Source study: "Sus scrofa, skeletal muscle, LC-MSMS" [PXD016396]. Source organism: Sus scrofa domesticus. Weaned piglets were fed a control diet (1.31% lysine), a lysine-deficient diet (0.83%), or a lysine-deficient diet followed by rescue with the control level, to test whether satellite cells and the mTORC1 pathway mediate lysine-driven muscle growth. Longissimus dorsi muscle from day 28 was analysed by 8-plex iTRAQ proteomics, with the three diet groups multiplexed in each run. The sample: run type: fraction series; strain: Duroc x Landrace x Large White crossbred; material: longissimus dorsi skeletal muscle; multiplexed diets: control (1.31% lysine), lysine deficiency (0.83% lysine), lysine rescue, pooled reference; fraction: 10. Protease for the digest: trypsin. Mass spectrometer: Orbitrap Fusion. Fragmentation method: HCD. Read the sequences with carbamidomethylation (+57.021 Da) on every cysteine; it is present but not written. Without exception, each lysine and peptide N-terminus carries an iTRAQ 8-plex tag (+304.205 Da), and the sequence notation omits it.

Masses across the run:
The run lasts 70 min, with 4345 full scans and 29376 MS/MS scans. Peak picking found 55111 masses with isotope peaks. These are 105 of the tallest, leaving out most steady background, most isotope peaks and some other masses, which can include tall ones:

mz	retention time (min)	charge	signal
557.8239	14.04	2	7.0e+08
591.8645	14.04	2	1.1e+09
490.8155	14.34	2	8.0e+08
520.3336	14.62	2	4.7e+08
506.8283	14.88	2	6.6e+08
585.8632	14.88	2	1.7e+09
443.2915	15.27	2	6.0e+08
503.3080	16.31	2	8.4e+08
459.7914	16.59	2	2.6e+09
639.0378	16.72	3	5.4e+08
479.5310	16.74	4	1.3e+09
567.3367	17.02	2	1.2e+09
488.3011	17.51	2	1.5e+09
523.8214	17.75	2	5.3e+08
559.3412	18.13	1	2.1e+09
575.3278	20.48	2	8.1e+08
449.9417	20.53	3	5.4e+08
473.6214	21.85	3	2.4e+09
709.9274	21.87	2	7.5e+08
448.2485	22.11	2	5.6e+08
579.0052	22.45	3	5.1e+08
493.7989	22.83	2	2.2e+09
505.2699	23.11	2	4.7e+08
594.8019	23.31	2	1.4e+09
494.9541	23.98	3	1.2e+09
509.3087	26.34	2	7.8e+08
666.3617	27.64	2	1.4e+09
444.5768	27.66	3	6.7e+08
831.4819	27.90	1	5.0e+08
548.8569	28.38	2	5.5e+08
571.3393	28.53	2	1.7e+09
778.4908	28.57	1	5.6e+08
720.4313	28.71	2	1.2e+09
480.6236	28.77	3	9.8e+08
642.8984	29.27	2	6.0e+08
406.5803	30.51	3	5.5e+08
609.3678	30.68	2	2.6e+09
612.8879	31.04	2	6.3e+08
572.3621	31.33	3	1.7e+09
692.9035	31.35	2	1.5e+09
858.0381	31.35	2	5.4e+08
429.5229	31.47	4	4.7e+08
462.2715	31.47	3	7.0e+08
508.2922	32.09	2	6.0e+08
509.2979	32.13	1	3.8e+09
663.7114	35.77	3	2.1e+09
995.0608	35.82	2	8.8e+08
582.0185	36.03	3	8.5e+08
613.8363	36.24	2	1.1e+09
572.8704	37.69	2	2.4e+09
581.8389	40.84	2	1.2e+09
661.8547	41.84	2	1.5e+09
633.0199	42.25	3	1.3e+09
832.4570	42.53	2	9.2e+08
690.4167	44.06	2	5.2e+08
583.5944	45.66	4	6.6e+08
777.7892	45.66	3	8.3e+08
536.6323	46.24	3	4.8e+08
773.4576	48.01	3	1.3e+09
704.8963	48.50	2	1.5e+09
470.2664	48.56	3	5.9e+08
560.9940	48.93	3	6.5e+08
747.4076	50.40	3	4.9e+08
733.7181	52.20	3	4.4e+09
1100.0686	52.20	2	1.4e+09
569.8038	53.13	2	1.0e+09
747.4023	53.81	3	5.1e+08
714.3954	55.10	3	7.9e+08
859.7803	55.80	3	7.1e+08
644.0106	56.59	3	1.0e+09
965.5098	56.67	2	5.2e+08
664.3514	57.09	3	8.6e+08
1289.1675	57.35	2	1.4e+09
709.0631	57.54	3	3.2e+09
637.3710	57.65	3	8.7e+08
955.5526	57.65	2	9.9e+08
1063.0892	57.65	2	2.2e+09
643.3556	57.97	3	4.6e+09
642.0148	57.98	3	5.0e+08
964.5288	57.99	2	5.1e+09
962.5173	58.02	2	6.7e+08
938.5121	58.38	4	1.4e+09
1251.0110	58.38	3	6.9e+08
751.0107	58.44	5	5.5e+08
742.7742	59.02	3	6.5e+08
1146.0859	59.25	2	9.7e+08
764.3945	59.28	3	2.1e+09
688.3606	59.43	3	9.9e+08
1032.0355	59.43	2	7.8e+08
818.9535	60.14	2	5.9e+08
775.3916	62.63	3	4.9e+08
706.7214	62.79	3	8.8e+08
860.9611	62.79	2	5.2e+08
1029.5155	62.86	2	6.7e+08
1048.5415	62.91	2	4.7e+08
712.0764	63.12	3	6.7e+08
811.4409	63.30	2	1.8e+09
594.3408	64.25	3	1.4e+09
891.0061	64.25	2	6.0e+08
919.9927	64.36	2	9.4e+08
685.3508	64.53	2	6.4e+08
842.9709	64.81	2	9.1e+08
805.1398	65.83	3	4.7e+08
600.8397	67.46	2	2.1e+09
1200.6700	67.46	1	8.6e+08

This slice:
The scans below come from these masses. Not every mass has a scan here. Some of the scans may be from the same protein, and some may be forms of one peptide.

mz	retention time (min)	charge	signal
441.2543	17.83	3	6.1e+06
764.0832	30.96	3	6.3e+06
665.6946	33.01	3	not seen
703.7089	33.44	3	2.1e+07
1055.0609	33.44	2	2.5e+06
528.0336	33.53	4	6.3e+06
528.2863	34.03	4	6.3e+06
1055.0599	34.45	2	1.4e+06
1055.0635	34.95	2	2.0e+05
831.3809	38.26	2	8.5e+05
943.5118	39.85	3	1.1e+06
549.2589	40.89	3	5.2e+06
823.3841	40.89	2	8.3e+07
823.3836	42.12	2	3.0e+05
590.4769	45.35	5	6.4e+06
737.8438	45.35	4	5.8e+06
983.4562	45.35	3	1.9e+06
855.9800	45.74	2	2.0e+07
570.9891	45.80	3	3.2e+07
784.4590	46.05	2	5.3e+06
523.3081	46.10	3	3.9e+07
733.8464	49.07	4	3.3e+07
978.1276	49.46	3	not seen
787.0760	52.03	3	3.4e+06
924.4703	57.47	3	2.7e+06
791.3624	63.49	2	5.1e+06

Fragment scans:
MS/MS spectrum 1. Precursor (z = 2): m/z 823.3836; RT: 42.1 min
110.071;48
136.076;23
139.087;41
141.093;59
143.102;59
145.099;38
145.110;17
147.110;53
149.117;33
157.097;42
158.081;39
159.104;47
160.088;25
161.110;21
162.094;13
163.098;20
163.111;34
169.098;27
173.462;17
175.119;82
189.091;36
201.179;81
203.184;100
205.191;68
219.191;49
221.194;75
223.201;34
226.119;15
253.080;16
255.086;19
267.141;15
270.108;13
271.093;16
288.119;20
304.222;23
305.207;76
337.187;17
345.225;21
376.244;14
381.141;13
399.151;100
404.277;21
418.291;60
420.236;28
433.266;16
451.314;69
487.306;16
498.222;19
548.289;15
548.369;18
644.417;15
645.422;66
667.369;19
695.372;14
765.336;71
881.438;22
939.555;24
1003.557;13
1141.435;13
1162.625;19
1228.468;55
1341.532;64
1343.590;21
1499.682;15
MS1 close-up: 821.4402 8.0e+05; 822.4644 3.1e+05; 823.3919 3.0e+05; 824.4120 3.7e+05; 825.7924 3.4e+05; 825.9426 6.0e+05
Annotated peaks: 175.12: y1, 765.34: y6, 418.29: b1, 1228.47: y10, 881.44: b5, 345.23: y3, 1141.44: y9
Best hit: LSTCDMCEVAR
Certainty: probable
Protein: AMP deaminase (AMPD1, A0A8D1MIJ2)

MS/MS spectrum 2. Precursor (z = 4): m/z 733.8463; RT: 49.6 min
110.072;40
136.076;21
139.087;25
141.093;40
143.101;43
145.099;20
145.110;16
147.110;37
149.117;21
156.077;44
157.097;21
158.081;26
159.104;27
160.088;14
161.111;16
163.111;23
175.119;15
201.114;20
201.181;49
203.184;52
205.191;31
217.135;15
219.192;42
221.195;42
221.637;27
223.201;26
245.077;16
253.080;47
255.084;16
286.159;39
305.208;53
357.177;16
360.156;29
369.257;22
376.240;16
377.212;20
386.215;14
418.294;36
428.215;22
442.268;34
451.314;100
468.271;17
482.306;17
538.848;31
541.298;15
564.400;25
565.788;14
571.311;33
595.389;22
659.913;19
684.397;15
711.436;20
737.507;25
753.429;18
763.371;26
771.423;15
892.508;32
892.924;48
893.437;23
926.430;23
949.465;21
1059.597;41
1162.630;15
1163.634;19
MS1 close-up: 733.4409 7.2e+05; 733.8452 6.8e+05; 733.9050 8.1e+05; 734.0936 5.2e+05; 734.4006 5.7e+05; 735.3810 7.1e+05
Annotated peaks: 305.21: tag ion, 156.08: y1, 110.07: immonium H, 286.16: b2++, 442.27: b1, 571.31: b2, 221.64: b1++, 926.43: b21+++, 377.21: b4-H2O++, 684.40: b3, 771.42: b4, 565.79: b7++, 386.22: b4++
Best hit: HEISPFDVDEICPISHHEMQAH
Certainty: outside chance
Protein: AMP deaminase (AMPD1, A0A8D1MIJ2), if the peptide is right

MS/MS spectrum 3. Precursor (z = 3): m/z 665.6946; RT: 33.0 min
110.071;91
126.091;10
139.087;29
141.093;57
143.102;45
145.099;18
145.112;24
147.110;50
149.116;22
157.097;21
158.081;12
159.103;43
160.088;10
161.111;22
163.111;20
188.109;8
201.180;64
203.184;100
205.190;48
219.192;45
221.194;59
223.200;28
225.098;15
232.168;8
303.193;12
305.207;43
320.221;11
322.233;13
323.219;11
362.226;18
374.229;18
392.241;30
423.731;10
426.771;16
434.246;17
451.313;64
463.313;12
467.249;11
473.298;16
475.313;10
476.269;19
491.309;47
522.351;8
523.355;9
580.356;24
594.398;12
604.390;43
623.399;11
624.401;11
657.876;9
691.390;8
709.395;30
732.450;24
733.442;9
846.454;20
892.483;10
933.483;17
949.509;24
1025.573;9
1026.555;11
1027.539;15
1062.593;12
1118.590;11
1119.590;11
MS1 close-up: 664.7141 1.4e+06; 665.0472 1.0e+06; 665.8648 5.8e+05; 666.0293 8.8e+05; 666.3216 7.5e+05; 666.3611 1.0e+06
Annotated peaks: 110.07: immonium H, 451.31: y1, 491.31: b2, 305.21: tag ion, 604.39: b3, 709.40: y3, 392.24: b1, 732.45: b4, 580.36: y2, 949.51: b6, 846.45: y4, 933.48: y5, 473.30: b2-H2O, 1062.59: b7, 463.31: a2, 467.25: y5++, 892.48: b5, 423.73: y4++, 691.39: y3-H2O
Best hit: SVLQCGISHEEK
Certainty: secure
Protein: AMP deaminase (AMPD1, A0A8D1MIJ2)

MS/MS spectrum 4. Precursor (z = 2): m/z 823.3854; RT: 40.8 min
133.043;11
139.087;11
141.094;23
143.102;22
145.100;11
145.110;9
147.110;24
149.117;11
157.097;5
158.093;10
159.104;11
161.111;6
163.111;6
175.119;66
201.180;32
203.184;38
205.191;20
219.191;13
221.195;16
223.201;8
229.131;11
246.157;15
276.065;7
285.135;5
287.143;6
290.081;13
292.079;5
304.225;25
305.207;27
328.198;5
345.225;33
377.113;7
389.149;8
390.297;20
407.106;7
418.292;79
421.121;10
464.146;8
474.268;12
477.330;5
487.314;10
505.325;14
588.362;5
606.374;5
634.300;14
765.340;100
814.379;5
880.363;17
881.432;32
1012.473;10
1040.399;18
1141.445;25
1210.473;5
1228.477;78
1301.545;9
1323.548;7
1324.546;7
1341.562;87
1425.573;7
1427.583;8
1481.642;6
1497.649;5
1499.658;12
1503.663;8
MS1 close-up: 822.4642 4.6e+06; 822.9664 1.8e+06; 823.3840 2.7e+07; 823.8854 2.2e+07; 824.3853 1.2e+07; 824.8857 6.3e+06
Same precursor as scan 1. Recurring here: scan 1's b5, y1, y3, y6, y9 and y10.
Annotated peaks: 765.34: y6, 1228.48: y10, 175.12: y1, 345.23: y3, 881.43: b5, 1141.45: y9, 1040.40: y8, 880.36: y7, 246.16: y2, 505.33: b2, 634.30: y5, 290.08: internal CE, 474.27: y4, 229.13: y2-NH3, 133.04: immonium C(cam), 158.09: y1-NH3, 487.31: b2-H2O, 1012.47: b6, 421.12: internal MCE, 1301.55: b8, 389.15: internal CEV, 464.15: internal STCD, 407.11: internal CDM, 276.07: internal CD, 377.11: internal TCD, 1210.47: y10-H2O, 606.37: b3, 292.08: internal MC, 477.33: a2, 328.20: y3-NH3, 588.36: b3-H2O, 814.38: prec-H2O++
Best hit: LSTCDMCEVAR
Certainty: secure
Protein: AMP deaminase (AMPD1, A0A8D1MIJ2)

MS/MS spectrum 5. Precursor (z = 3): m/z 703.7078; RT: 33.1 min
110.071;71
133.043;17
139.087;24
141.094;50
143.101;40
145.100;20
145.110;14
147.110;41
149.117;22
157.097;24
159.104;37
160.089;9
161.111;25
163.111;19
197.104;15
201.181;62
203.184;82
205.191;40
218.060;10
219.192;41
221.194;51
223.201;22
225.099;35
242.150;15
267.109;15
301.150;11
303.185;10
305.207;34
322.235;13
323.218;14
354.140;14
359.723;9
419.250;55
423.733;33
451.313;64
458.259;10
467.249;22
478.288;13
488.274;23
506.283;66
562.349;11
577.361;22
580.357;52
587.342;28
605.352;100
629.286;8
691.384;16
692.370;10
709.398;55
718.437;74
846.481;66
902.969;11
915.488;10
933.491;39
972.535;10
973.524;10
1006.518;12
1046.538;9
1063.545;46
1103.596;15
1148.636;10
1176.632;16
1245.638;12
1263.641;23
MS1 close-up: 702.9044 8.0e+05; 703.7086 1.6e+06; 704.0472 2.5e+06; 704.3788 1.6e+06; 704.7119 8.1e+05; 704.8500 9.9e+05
Against scan 3, the neutral mass is about 114.04 Da heavier. Shared peaks include that scan's y1, y2, y3, y4++, y5 and y5++. Shifted by that mass: that scan's b1 to 506.28 (b2 here), b2 to 605.35 (b3 here), b3 to 718.44 (b4 here), b5 to 1006.52 (b6 here), b6 to 1063.55 (b7 here).
Annotated peaks: 605.35: b3, 718.44: b4, 110.07: immonium H, 506.28: b2, 451.31: y1, 709.40: y3, 419.25: b1, 580.36: y2, 1063.55: b7, 933.49: y5, 225.10: internal SH, 423.73: y4++, 587.34: b3-H2O, 488.27: b2-H2O, 577.36: a3, 467.25: y5++, 133.04: immonium C(cam), 1176.63: b8, 691.38: y3-H2O, 1103.60: y7, 197.10: internal SH-CO, 267.11: internal HE, 242.15: internal LQ, 354.14: internal SHE, 478.29: a2, 1006.52: b6, 1245.64: b9-H2O, 562.35: y2-H2O, 218.06: internal CG, 915.49: y5-H2O, 1148.64: a8, 692.37: y3-NH3
Best hit: NSVLQCGISHEEK
Certainty: secure
Protein: AMP deaminase (AMPD1, A0A8D1MIJ2)

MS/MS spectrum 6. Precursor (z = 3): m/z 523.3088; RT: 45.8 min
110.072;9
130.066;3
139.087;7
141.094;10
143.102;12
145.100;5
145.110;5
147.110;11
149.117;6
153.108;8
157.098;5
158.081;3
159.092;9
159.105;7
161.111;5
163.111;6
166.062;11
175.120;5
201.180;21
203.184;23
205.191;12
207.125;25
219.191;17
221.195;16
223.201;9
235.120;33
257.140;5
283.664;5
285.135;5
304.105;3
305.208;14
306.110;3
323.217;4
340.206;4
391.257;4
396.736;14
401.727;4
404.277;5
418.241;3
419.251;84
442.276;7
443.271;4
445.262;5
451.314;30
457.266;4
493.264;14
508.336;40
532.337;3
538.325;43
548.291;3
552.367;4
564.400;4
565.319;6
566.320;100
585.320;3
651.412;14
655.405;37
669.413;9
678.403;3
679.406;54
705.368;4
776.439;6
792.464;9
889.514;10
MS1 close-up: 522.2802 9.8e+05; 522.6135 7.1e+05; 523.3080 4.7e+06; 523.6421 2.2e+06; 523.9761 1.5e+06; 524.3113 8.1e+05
Annotated peaks: 566.32: b2, 419.25: b1, 679.41: b3, 538.33: a2, 508.34: y2, 655.41: y3, 235.12: internal PH, 451.31: y1, 207.13: internal PH-CO, 651.41: a3, 396.74: y4++, 889.51: y5, 110.07: immonium H, 792.46: y4, 285.14: internal HF, 257.14: internal HF-CO, 445.26: y5++, 457.27: b5++, 391.26: a1
Best hit: NFLPHFGK
Certainty: secure
Protein: AMP deaminase (AMPD1, A0A8D1MIJ2)

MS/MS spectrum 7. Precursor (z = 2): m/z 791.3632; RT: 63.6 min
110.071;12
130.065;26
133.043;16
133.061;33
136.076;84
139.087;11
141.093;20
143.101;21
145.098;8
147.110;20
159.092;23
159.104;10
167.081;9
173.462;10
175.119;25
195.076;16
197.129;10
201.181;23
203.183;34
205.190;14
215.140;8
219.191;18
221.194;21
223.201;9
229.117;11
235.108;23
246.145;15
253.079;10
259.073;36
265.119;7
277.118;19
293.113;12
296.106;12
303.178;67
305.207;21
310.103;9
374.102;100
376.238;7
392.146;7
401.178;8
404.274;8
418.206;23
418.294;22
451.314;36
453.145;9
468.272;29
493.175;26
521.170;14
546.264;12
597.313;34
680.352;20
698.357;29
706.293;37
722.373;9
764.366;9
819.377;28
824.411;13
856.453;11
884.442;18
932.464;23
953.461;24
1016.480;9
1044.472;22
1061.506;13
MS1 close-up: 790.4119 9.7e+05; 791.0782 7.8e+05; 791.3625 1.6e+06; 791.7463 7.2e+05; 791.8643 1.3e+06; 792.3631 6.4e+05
Annotated peaks: 136.08: immonium Y, 597.31: b2, 133.06: y1, 468.27: b1, 698.36: b3, 159.09: immonium W, 1044.47: b5, 680.35: b3-H2O, 884.44: b4, 133.04: immonium C(cam), 246.15: y2, 229.12: y2-NH3, 1016.48: a5, 453.15: internal CYE
Best hit: YETWCYELN
Certainty: secure
Protein: AMP deaminase (AMPD1, A0A8D1MIJ2)

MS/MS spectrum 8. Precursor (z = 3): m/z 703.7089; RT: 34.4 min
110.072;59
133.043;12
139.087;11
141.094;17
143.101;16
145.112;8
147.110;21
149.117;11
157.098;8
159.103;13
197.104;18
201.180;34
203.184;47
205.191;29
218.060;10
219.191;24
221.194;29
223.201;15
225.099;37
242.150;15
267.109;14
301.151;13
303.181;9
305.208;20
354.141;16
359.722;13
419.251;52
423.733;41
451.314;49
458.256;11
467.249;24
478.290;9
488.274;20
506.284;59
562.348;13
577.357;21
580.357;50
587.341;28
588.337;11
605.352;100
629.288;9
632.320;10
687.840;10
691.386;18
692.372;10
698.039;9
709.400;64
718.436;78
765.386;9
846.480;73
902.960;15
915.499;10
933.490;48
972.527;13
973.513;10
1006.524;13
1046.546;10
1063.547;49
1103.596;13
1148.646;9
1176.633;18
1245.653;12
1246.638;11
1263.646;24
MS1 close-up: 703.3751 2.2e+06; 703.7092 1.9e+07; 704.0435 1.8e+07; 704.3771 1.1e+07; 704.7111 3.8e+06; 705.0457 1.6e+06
Same precursor as scan 5. The peaks in common include scan 5's b8, y1, y2, y3, y4++, y5, y5++ and y7.
Annotated peaks: 605.35: b3, 718.44: b4, 709.40: y3, 506.28: b2, 110.07: immonium H, 419.25: b1, 580.36: y2, 1063.55: b7, 451.31: y1, 933.49: y5, 423.73: y4++, 225.10: internal SH, 587.34: b3-H2O, 467.25: y5++, 1263.65: b9, 577.36: a3, 488.27: b2-H2O, 691.39: y3-H2O, 1176.63: b8, 197.10: internal SH-CO, 354.14: internal SHE, 242.15: internal LQ, 267.11: internal HE, 1103.60: y7, 562.35: y2-H2O, 1006.52: b6, 133.04: immonium C(cam), 1245.65: b9-H2O, 1246.64: b9-NH3, 692.37: y3-NH3, 687.84: y9-NH3++, 218.06: internal CG, 632.32: y8++, 478.29: a2, 765.39: b11++, 698.04: prec-NH3+++
Best hit: NSVLQCGISHEEK
Certainty: secure
Protein: AMP deaminase (AMPD1, A0A8D1MIJ2)

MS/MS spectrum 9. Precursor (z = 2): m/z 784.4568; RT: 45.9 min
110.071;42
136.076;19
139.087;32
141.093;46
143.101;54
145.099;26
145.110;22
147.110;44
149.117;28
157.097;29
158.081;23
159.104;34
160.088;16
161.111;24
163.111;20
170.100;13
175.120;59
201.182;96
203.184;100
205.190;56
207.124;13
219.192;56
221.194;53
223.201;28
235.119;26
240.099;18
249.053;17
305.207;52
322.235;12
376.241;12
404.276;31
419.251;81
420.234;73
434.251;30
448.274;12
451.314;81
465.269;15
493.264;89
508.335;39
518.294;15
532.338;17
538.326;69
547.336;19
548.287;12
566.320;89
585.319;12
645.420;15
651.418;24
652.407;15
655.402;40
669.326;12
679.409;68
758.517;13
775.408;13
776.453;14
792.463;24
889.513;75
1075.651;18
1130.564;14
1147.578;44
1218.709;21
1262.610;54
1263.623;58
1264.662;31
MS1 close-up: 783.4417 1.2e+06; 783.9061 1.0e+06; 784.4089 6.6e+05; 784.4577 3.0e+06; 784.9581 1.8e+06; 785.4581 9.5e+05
The same neutral mass as scan 6, at another charge and at about the same time. Shared peaks include scan 6's b1, b2, b3, y1, y2, y3, y4 and y5.
Annotated peaks: 566.32: b2, 419.25: b1, 451.31: y1, 889.51: y5, 538.33: a2, 679.41: b3, 110.07: immonium H, 655.40: y3, 508.34: y2, 792.46: y4, 776.45: b4
Best hit: NFLPHFGK
Certainty: secure
Protein: AMP deaminase (AMPD1, A0A8D1MIJ2)

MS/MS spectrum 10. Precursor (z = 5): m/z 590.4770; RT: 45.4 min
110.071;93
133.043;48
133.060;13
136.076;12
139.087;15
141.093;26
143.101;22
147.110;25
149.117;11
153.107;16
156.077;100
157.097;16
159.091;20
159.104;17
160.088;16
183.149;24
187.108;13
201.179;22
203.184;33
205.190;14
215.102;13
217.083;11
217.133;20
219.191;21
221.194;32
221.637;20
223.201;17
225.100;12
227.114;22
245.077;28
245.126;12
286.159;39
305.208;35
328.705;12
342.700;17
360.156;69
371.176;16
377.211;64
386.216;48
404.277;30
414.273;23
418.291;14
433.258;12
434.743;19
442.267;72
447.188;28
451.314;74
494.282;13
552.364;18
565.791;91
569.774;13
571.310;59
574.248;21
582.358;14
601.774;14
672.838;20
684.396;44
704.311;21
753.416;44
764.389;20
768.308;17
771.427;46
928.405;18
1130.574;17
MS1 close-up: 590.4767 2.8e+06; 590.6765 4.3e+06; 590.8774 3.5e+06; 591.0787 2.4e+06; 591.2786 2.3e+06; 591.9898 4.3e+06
Annotated peaks: 156.08: y1, 110.07: immonium H, 565.79: b7++, 442.27: b1, 360.16: internal PFD, 377.21: b4-H2O++, 571.31: b2, 133.04: immonium C(cam), 386.22: b4++, 771.43: b4, 684.40: b3, 753.42: b4-H2O, 286.16: b2++, 447.19: internal SPFD, 245.08: internal DE, 414.27: a1, 227.11: y2, 704.31: y6-CH4SO, 574.25: internal PFDVD, 221.64: b1++, 672.84: b9++, 217.13: internal PF-CO, 434.74: b5++, 928.41: y8-CH4SO, 1130.57: b7, 342.70: b3++, 768.31: y6, 371.18: internal ICP, 601.77: y10++, 569.77: y10-CH4SO++, 187.11: internal DV-CO, 215.10: internal DV, 245.13: internal PF, 217.08: internal DE-CO
Best hit: HEISPFDVDEICPISHHEM[Oxidation]QAH
Certainty: probable
Protein: AMP deaminase (AMPD1, A0A8D1MIJ2)

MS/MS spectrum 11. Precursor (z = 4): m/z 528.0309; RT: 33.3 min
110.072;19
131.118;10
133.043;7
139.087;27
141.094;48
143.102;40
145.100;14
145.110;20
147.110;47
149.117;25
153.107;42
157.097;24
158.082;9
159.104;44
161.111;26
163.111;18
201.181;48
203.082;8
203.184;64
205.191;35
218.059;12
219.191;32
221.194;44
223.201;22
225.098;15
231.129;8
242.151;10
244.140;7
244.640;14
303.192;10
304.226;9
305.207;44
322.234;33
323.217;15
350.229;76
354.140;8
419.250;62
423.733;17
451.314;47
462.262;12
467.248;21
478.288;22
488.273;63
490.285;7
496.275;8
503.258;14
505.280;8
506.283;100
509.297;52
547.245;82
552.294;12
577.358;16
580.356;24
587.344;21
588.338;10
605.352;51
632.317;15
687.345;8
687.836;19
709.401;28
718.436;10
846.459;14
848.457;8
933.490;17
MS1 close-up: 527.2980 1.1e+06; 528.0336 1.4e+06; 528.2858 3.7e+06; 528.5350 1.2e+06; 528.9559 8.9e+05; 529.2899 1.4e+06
The same neutral mass as scan 5, at another charge and at about the same time. The peaks in common include scan 5's b3, b4, y1, y2, y3, y4++, y5 and y5++.
Annotated peaks: 506.28: b2, 488.27: b2-H2O, 419.25: b1, 605.35: b3, 451.31: y1, 709.40: y3, 580.36: y2, 478.29: a2, 467.25: y5++, 587.34: b3-H2O, 687.84: y9-NH3++, 110.07: immonium H, 423.73: y4++, 933.49: y5, 577.36: a3, 632.32: y8++, 846.46: y4, 552.29: y7++, 718.44: b4, 687.35: y9-H2O++, 354.14: internal SHE, 133.04: immonium C(cam)
Best hit: NSVLQCGISHEEK
Certainty: secure
Protein: AMP deaminase (AMPD1, A0A8D1MIJ2)

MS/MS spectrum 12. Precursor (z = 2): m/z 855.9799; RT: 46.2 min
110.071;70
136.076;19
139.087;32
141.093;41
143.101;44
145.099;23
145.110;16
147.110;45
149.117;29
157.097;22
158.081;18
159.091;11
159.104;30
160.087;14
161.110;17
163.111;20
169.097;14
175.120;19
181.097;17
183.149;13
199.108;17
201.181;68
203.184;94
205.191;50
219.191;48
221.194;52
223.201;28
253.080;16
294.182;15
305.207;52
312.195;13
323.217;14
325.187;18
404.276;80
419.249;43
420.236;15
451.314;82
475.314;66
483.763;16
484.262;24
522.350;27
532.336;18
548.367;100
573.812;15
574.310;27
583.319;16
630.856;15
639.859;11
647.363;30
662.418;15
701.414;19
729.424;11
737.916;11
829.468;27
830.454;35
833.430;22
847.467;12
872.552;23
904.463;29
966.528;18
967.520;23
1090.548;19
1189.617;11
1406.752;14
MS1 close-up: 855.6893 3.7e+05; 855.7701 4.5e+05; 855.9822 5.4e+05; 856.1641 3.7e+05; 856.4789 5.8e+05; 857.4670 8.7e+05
Annotated peaks: 451.31: y1, 419.25: b1, 647.36: b3, 904.46: b6, 522.35: y2, 833.43: b5, 1090.55: b7, 532.34: b2, 847.47: prec-NH3++, 1189.62: b8, 159.09: immonium W
Best hit: NIDGEAWVAK
Certainty: secure
Protein: AMP deaminase (AMPD1, A0A8D1MIJ2)

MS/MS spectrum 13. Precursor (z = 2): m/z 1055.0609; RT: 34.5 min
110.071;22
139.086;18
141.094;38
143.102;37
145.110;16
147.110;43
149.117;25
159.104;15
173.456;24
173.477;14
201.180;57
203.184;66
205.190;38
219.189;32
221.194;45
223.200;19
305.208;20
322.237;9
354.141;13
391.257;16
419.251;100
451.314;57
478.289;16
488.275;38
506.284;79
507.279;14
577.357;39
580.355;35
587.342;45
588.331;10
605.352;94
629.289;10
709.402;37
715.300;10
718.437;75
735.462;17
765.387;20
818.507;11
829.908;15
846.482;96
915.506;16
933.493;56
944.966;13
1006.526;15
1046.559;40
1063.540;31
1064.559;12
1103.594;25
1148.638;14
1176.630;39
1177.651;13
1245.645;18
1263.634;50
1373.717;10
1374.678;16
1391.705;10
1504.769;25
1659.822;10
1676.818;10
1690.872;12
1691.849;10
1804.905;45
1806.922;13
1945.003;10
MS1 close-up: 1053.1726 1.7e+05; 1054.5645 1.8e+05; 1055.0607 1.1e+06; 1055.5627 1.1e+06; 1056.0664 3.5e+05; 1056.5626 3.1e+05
The same neutral mass as scan 8, at another charge and at about the same time. Shared peaks include scan 8's b7, b8, b11++, y1, y2, y3, y5 and y7.
Annotated peaks: 419.25: b1, 846.48: b5, 605.35: b3, 506.28: b2, 718.44: b4, 451.31: y1, 933.49: y5, 1263.63: y8, 587.34: b3-H2O, 1046.56: y6, 1176.63: b8, 577.36: a3, 488.28: b2-H2O, 709.40: y3, 580.36: y2, 1063.54: b7, 1504.77: y10, 1103.59: y7, 110.07: immonium H, 765.39: b11++, 1245.65: b9-H2O, 1374.68: y9-NH3, 391.26: a1, 478.29: a2, 829.91: b12++, 1006.53: b6, 1148.64: a8, 354.14: internal SHE, 1690.87: y12, 1391.71: y9, 588.33: b3-NH3
Best hit: NSVLQCGISHEEK
Certainty: secure
Protein: AMP deaminase (AMPD1, A0A8D1MIJ2)

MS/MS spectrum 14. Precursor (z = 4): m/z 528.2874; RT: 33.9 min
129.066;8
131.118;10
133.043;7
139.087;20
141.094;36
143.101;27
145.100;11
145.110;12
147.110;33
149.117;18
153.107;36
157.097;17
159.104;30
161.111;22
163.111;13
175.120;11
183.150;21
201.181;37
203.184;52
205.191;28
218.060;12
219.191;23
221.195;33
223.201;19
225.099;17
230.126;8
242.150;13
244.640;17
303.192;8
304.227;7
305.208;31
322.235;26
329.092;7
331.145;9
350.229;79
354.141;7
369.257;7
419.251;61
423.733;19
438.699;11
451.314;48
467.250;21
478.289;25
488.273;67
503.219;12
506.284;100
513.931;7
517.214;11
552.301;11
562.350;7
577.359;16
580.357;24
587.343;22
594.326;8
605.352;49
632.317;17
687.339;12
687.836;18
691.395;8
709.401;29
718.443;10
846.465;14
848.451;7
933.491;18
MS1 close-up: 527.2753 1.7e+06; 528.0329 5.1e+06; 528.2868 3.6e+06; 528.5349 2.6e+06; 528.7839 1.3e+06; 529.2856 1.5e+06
Annotated peaks: 506.28: b2, 488.27: b2-H2O, 419.25: b1, 605.35: b3, 451.31: y1, 709.40: y3, 478.29: a2, 580.36: y2, 587.34: b3-H2O, 467.25: y5++, 423.73: y4++, 933.49: y5, 687.84: y9-NH3++, 225.10: internal SH, 632.32: y8++, 577.36: a3, 846.47: y4, 242.15: internal LQ, 218.06: internal CG, 687.34: y9-H2O++, 552.30: y7++, 718.44: b4, 331.15: internal CGI, 691.40: y3-H2O, 354.14: internal SHE, 562.35: y2-H2O, 133.04: immonium C(cam)
Best hit: NSVLQCGISHEEK isolated at M+1
Certainty: secure
Protein: AMP deaminase (AMPD1, A0A8D1MIJ2)

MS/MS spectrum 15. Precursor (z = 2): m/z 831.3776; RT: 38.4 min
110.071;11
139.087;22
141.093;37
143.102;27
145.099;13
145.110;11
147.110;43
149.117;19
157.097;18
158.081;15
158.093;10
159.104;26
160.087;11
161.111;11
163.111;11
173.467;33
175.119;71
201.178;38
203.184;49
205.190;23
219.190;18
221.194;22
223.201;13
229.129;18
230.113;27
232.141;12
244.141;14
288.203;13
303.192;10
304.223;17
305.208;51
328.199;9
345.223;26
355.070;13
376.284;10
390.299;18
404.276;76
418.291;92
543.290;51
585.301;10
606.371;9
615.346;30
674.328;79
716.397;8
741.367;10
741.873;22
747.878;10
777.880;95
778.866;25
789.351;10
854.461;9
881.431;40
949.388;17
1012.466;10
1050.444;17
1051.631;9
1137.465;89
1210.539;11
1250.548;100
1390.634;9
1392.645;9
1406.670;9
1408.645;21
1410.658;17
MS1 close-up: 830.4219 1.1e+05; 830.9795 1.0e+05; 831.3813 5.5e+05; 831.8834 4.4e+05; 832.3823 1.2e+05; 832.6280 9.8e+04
Relative to scan 4, the neutral mass is about 15.98 Da heavier. Shared peaks include scan 4's b3, b5, y1 and y3.
Annotated peaks: 418.29: b1, 175.12: y1, 881.43: b5, 345.22: y3, 229.13: y2-NH3, 390.30: a1, 158.09: y1-NH3, 328.20: y3-NH3, 606.37: b3
Best hit: LSTCDM[Oxidation]CEVAR
Certainty: secure
Protein: AMP deaminase (AMPD1, A0A8D1MIJ2)

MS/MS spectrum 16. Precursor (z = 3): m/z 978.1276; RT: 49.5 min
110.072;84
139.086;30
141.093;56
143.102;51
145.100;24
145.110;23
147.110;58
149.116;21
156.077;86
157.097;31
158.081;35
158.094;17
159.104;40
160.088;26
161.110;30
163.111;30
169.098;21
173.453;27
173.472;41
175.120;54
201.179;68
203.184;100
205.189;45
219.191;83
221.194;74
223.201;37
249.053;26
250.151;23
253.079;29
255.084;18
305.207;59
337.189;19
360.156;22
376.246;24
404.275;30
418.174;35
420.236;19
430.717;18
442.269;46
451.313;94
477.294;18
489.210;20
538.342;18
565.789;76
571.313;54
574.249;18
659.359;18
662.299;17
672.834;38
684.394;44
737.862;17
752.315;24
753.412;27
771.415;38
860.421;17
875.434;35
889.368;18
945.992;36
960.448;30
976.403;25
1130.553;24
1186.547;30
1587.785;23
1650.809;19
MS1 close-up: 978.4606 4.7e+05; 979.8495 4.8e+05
Against scan 10, this peptide measures about 15.99 Da lighter. The peaks in common include scan 10's b1, b2, b3, b4, b7, b7++, b9++ and y1. Moved by the same mass: scan 10's y6 to 752.32.
Annotated peaks: 156.08: y1, 110.07: immonium H, 565.79: b7++, 571.31: b2, 442.27: b1, 684.39: b3, 672.83: b9++, 771.42: b4, 1186.55: y10, 753.41: b4-H2O, 976.40: y8, 1130.55: b7, 752.32: y6, 360.16: internal PFD, 574.25: internal PFDVD, 889.37: y7
Best hit: HEISPFDVDEICPISHHEMQAH
Certainty: secure
Protein: AMP deaminase (AMPD1, A0A8D1MIJ2)

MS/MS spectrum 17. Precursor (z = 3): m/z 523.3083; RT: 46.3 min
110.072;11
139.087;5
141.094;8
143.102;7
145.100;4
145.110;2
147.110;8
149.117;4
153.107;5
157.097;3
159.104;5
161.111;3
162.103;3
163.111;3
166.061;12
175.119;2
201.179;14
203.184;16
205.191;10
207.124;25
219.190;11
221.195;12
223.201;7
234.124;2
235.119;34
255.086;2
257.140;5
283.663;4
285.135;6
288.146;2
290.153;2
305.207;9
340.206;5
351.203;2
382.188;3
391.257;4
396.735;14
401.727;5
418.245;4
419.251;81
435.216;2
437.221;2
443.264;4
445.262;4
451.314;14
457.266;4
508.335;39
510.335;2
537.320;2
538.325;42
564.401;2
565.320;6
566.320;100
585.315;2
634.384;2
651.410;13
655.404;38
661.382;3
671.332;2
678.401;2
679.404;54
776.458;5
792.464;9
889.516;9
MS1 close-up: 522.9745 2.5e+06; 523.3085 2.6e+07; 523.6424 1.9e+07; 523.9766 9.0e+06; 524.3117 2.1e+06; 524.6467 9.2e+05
Same precursor as scan 6 and at about the same time. The peaks in common include that scan's b5++, y1, y2, y3, y4, y4++, y5 and y5++.
Annotated peaks: 566.32: b2, 419.25: b1, 679.40: b3, 538.33: a2, 508.34: y2, 655.40: y3, 235.12: internal PH, 207.12: internal PH-CO, 396.74: y4++, 451.31: y1, 651.41: a3, 110.07: immonium H, 889.52: y5, 792.46: y4, 285.14: internal HF, 776.46: b4, 257.14: internal HF-CO, 445.26: y5++, 457.27: b5++, 391.26: a1, 382.19: internal PHF
Best hit: NFLPHFGK
Certainty: secure
Protein: AMP deaminase (AMPD1, A0A8D1MIJ2)

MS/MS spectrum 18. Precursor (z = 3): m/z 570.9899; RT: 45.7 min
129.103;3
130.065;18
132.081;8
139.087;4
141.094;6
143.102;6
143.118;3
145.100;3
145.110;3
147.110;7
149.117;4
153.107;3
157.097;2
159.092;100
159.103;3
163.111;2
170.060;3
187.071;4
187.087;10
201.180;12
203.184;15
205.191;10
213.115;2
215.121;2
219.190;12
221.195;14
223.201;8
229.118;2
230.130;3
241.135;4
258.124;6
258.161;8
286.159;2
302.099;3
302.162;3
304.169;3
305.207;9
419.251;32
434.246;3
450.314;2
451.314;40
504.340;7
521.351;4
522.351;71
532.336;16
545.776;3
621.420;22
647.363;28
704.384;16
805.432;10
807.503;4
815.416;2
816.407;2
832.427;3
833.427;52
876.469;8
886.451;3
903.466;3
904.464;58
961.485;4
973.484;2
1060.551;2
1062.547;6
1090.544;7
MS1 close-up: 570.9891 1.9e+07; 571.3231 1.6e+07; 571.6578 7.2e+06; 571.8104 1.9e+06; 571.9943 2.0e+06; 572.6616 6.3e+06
Same neutral mass as scan 12, in a different charge state. Recurring here: scan 12's b1, b2, b3, b5, b6, b7, y1 and y2.
Annotated peaks: 159.09: immonium W, 522.35: y2, 904.46: b6, 833.43: b5, 451.31: y1, 419.25: b1, 647.36: b3, 621.42: y3, 532.34: b2, 704.38: b4, 805.43: a5, 876.47: a6, 1090.54: b7, 504.34: a2, 1062.55: a7, 258.12: internal AW, 187.07: internal GE, 807.50: y4, 230.13: internal AW-CO, 886.45: b6-H2O, 302.10: internal DGE, 815.42: b5-H2O, 816.41: b5-NH3, 229.12: internal ID
Best hit: NIDGEAWVAK
Certainty: secure
Protein: AMP deaminase (AMPD1, A0A8D1MIJ2)

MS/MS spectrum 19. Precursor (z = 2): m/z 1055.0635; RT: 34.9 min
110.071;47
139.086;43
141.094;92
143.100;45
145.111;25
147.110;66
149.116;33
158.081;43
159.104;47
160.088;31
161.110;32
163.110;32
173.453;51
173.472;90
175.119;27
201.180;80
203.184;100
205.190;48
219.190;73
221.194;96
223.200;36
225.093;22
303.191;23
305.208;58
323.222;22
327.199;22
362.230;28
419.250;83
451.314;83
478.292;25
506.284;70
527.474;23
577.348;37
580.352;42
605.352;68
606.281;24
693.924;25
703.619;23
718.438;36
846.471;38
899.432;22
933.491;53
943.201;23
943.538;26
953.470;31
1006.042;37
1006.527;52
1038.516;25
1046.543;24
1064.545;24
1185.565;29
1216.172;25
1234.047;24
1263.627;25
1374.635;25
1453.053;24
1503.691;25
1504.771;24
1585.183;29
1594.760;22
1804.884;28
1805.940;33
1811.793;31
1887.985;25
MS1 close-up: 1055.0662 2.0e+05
The same precursor as scan 13 and at about the same time. Recurring here: scan 13's b3, b4, b6, y1, y2, y5, y8 and y10.
Annotated peaks: 451.31: y1, 419.25: b1, 506.28: b2, 605.35: b3, 933.49: y5, 1006.53: b6, 110.07: immonium H, 580.35: y2, 846.47: y4, 718.44: b4, 1263.63: y8, 478.29: a2, 1374.64: y9-NH3, 1504.77: y10, 1046.54: prec-NH3++
Best hit: NSVLQCGISHEEK
Certainty: secure
Protein: AMP deaminase (AMPD1, A0A8D1MIJ2)

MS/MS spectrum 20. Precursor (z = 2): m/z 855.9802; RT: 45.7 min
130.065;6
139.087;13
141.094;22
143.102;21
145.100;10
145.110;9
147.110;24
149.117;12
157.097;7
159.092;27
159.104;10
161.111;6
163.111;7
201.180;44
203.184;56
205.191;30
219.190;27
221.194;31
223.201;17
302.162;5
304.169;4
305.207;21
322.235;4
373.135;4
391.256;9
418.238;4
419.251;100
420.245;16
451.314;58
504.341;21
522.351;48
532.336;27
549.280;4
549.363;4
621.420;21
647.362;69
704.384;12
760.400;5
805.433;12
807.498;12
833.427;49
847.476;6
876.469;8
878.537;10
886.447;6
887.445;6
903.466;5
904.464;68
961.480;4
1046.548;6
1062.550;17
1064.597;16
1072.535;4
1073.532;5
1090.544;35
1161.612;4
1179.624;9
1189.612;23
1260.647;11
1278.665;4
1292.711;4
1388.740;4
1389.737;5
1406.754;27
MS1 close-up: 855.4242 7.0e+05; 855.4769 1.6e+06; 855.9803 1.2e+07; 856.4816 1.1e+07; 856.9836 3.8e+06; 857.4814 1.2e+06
The same precursor as scan 12. The peaks in common include scan 12's b2, b3, b5, b6, b7, b8, y1 and y2.
Annotated peaks: 419.25: b1, 647.36: b3, 904.46: b6, 451.31: y1, 833.43: b5, 522.35: y2, 1090.54: b7, 159.09: immonium W, 532.34: b2, 1189.61: b8, 504.34: a2, 621.42: y3, 1062.55: a7, 1064.60: y7, 704.38: b4, 805.43: a5, 807.50: y4, 1260.65: b9, 878.54: y5, 391.26: a1, 1179.62: y8, 876.47: a6, 887.45: b6-H2O iso1, 886.45: b6-H2O, 1073.53: b7-H2O iso1, 1072.54: b7-H2O, 1292.71: y9, 373.14: internal DGEA, 1161.61: y8-H2O
Best hit: NIDGEAWVAK
Certainty: secure
Protein: AMP deaminase (AMPD1, A0A8D1MIJ2)

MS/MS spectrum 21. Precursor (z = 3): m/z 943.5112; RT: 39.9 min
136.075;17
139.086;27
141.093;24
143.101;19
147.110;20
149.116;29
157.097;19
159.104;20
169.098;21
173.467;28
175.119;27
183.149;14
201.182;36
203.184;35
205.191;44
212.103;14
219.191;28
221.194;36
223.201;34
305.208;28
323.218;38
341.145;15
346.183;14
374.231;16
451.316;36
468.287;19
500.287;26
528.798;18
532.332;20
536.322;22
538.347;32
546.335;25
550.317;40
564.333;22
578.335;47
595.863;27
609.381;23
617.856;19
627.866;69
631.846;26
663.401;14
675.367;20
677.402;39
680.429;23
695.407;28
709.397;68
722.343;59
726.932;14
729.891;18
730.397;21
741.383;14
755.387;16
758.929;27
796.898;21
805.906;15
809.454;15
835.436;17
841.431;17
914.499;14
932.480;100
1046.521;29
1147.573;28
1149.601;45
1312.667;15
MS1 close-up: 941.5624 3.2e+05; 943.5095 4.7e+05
Annotated peaks: 627.87: b6++, 709.40: b7++, 578.34: b5++, 1149.60: y8, 451.32: y1, 538.35: y2, 305.21: tag ion, 758.93: b8++, 500.29: b3++, 680.43: y4, 609.38: y3, 528.80: b4++, 136.08: immonium Y, 809.45: y5, 1312.67: y9, 341.15: internal PNE, 663.40: y4-NH3
Best hit: M[Oxidation]KDGVVYVYPNEEAASK
Certainty: secure
Protein: AMP deaminase (AMPD1, A0A8D1MIJ2)

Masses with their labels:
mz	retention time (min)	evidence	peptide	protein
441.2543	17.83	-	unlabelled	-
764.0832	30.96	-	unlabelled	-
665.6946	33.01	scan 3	SVLQCGISHEEK	AMPD1
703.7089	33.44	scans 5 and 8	NSVLQCGISHEEK	AMPD1
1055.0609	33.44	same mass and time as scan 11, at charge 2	NSVLQCGISHEEK	AMPD1
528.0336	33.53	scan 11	NSVLQCGISHEEK	AMPD1
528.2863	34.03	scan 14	NSVLQCGISHEEK isolated at M+1	AMPD1
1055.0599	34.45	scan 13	NSVLQCGISHEEK	AMPD1
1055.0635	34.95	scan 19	NSVLQCGISHEEK	AMPD1
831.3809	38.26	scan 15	LSTCDM[Oxidation]CEVAR	AMPD1
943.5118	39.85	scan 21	M[Oxidation]KDGVVYVYPNEEAASK	AMPD1
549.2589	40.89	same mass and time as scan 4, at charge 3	LSTCDMCEVAR	AMPD1
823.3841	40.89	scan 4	LSTCDMCEVAR	AMPD1
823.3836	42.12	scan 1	LSTCDMCEVAR	AMPD1
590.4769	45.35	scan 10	HEISPFDVDEICPISHHEM[Oxidation]QAH	AMPD1
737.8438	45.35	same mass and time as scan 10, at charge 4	HEISPFDVDEICPISHHEM[Oxidation]QAH	AMPD1
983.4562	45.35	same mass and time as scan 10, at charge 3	HEISPFDVDEICPISHHEM[Oxidation]QAH	AMPD1
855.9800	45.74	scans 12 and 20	NIDGEAWVAK	AMPD1
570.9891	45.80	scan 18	NIDGEAWVAK	AMPD1
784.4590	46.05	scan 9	NFLPHFGK	AMPD1
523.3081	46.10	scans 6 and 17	NFLPHFGK	AMPD1
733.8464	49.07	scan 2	HEISPFDVDEICPISHHEMQAH (only a guess)	AMPD1, if the peptide is right
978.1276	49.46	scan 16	HEISPFDVDEICPISHHEMQAH	AMPD1
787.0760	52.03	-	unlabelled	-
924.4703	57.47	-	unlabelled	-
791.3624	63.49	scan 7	YETWCYELN	AMPD1

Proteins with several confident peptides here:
- Scans 1, 3, 4, 5, 6, 7, 8, 9, 10, 11, 12, 13, 14, 15, 16, 17, 18, 19, 20 and 21: 8 peptides of AMP deaminase (AMPD1, A0A8D1MIJ2). These scans cover residues 65-86, 197-206, 239-255, 499-506, 703-726 and 758-766 of its 776 residues. Scan 2 may belong here too.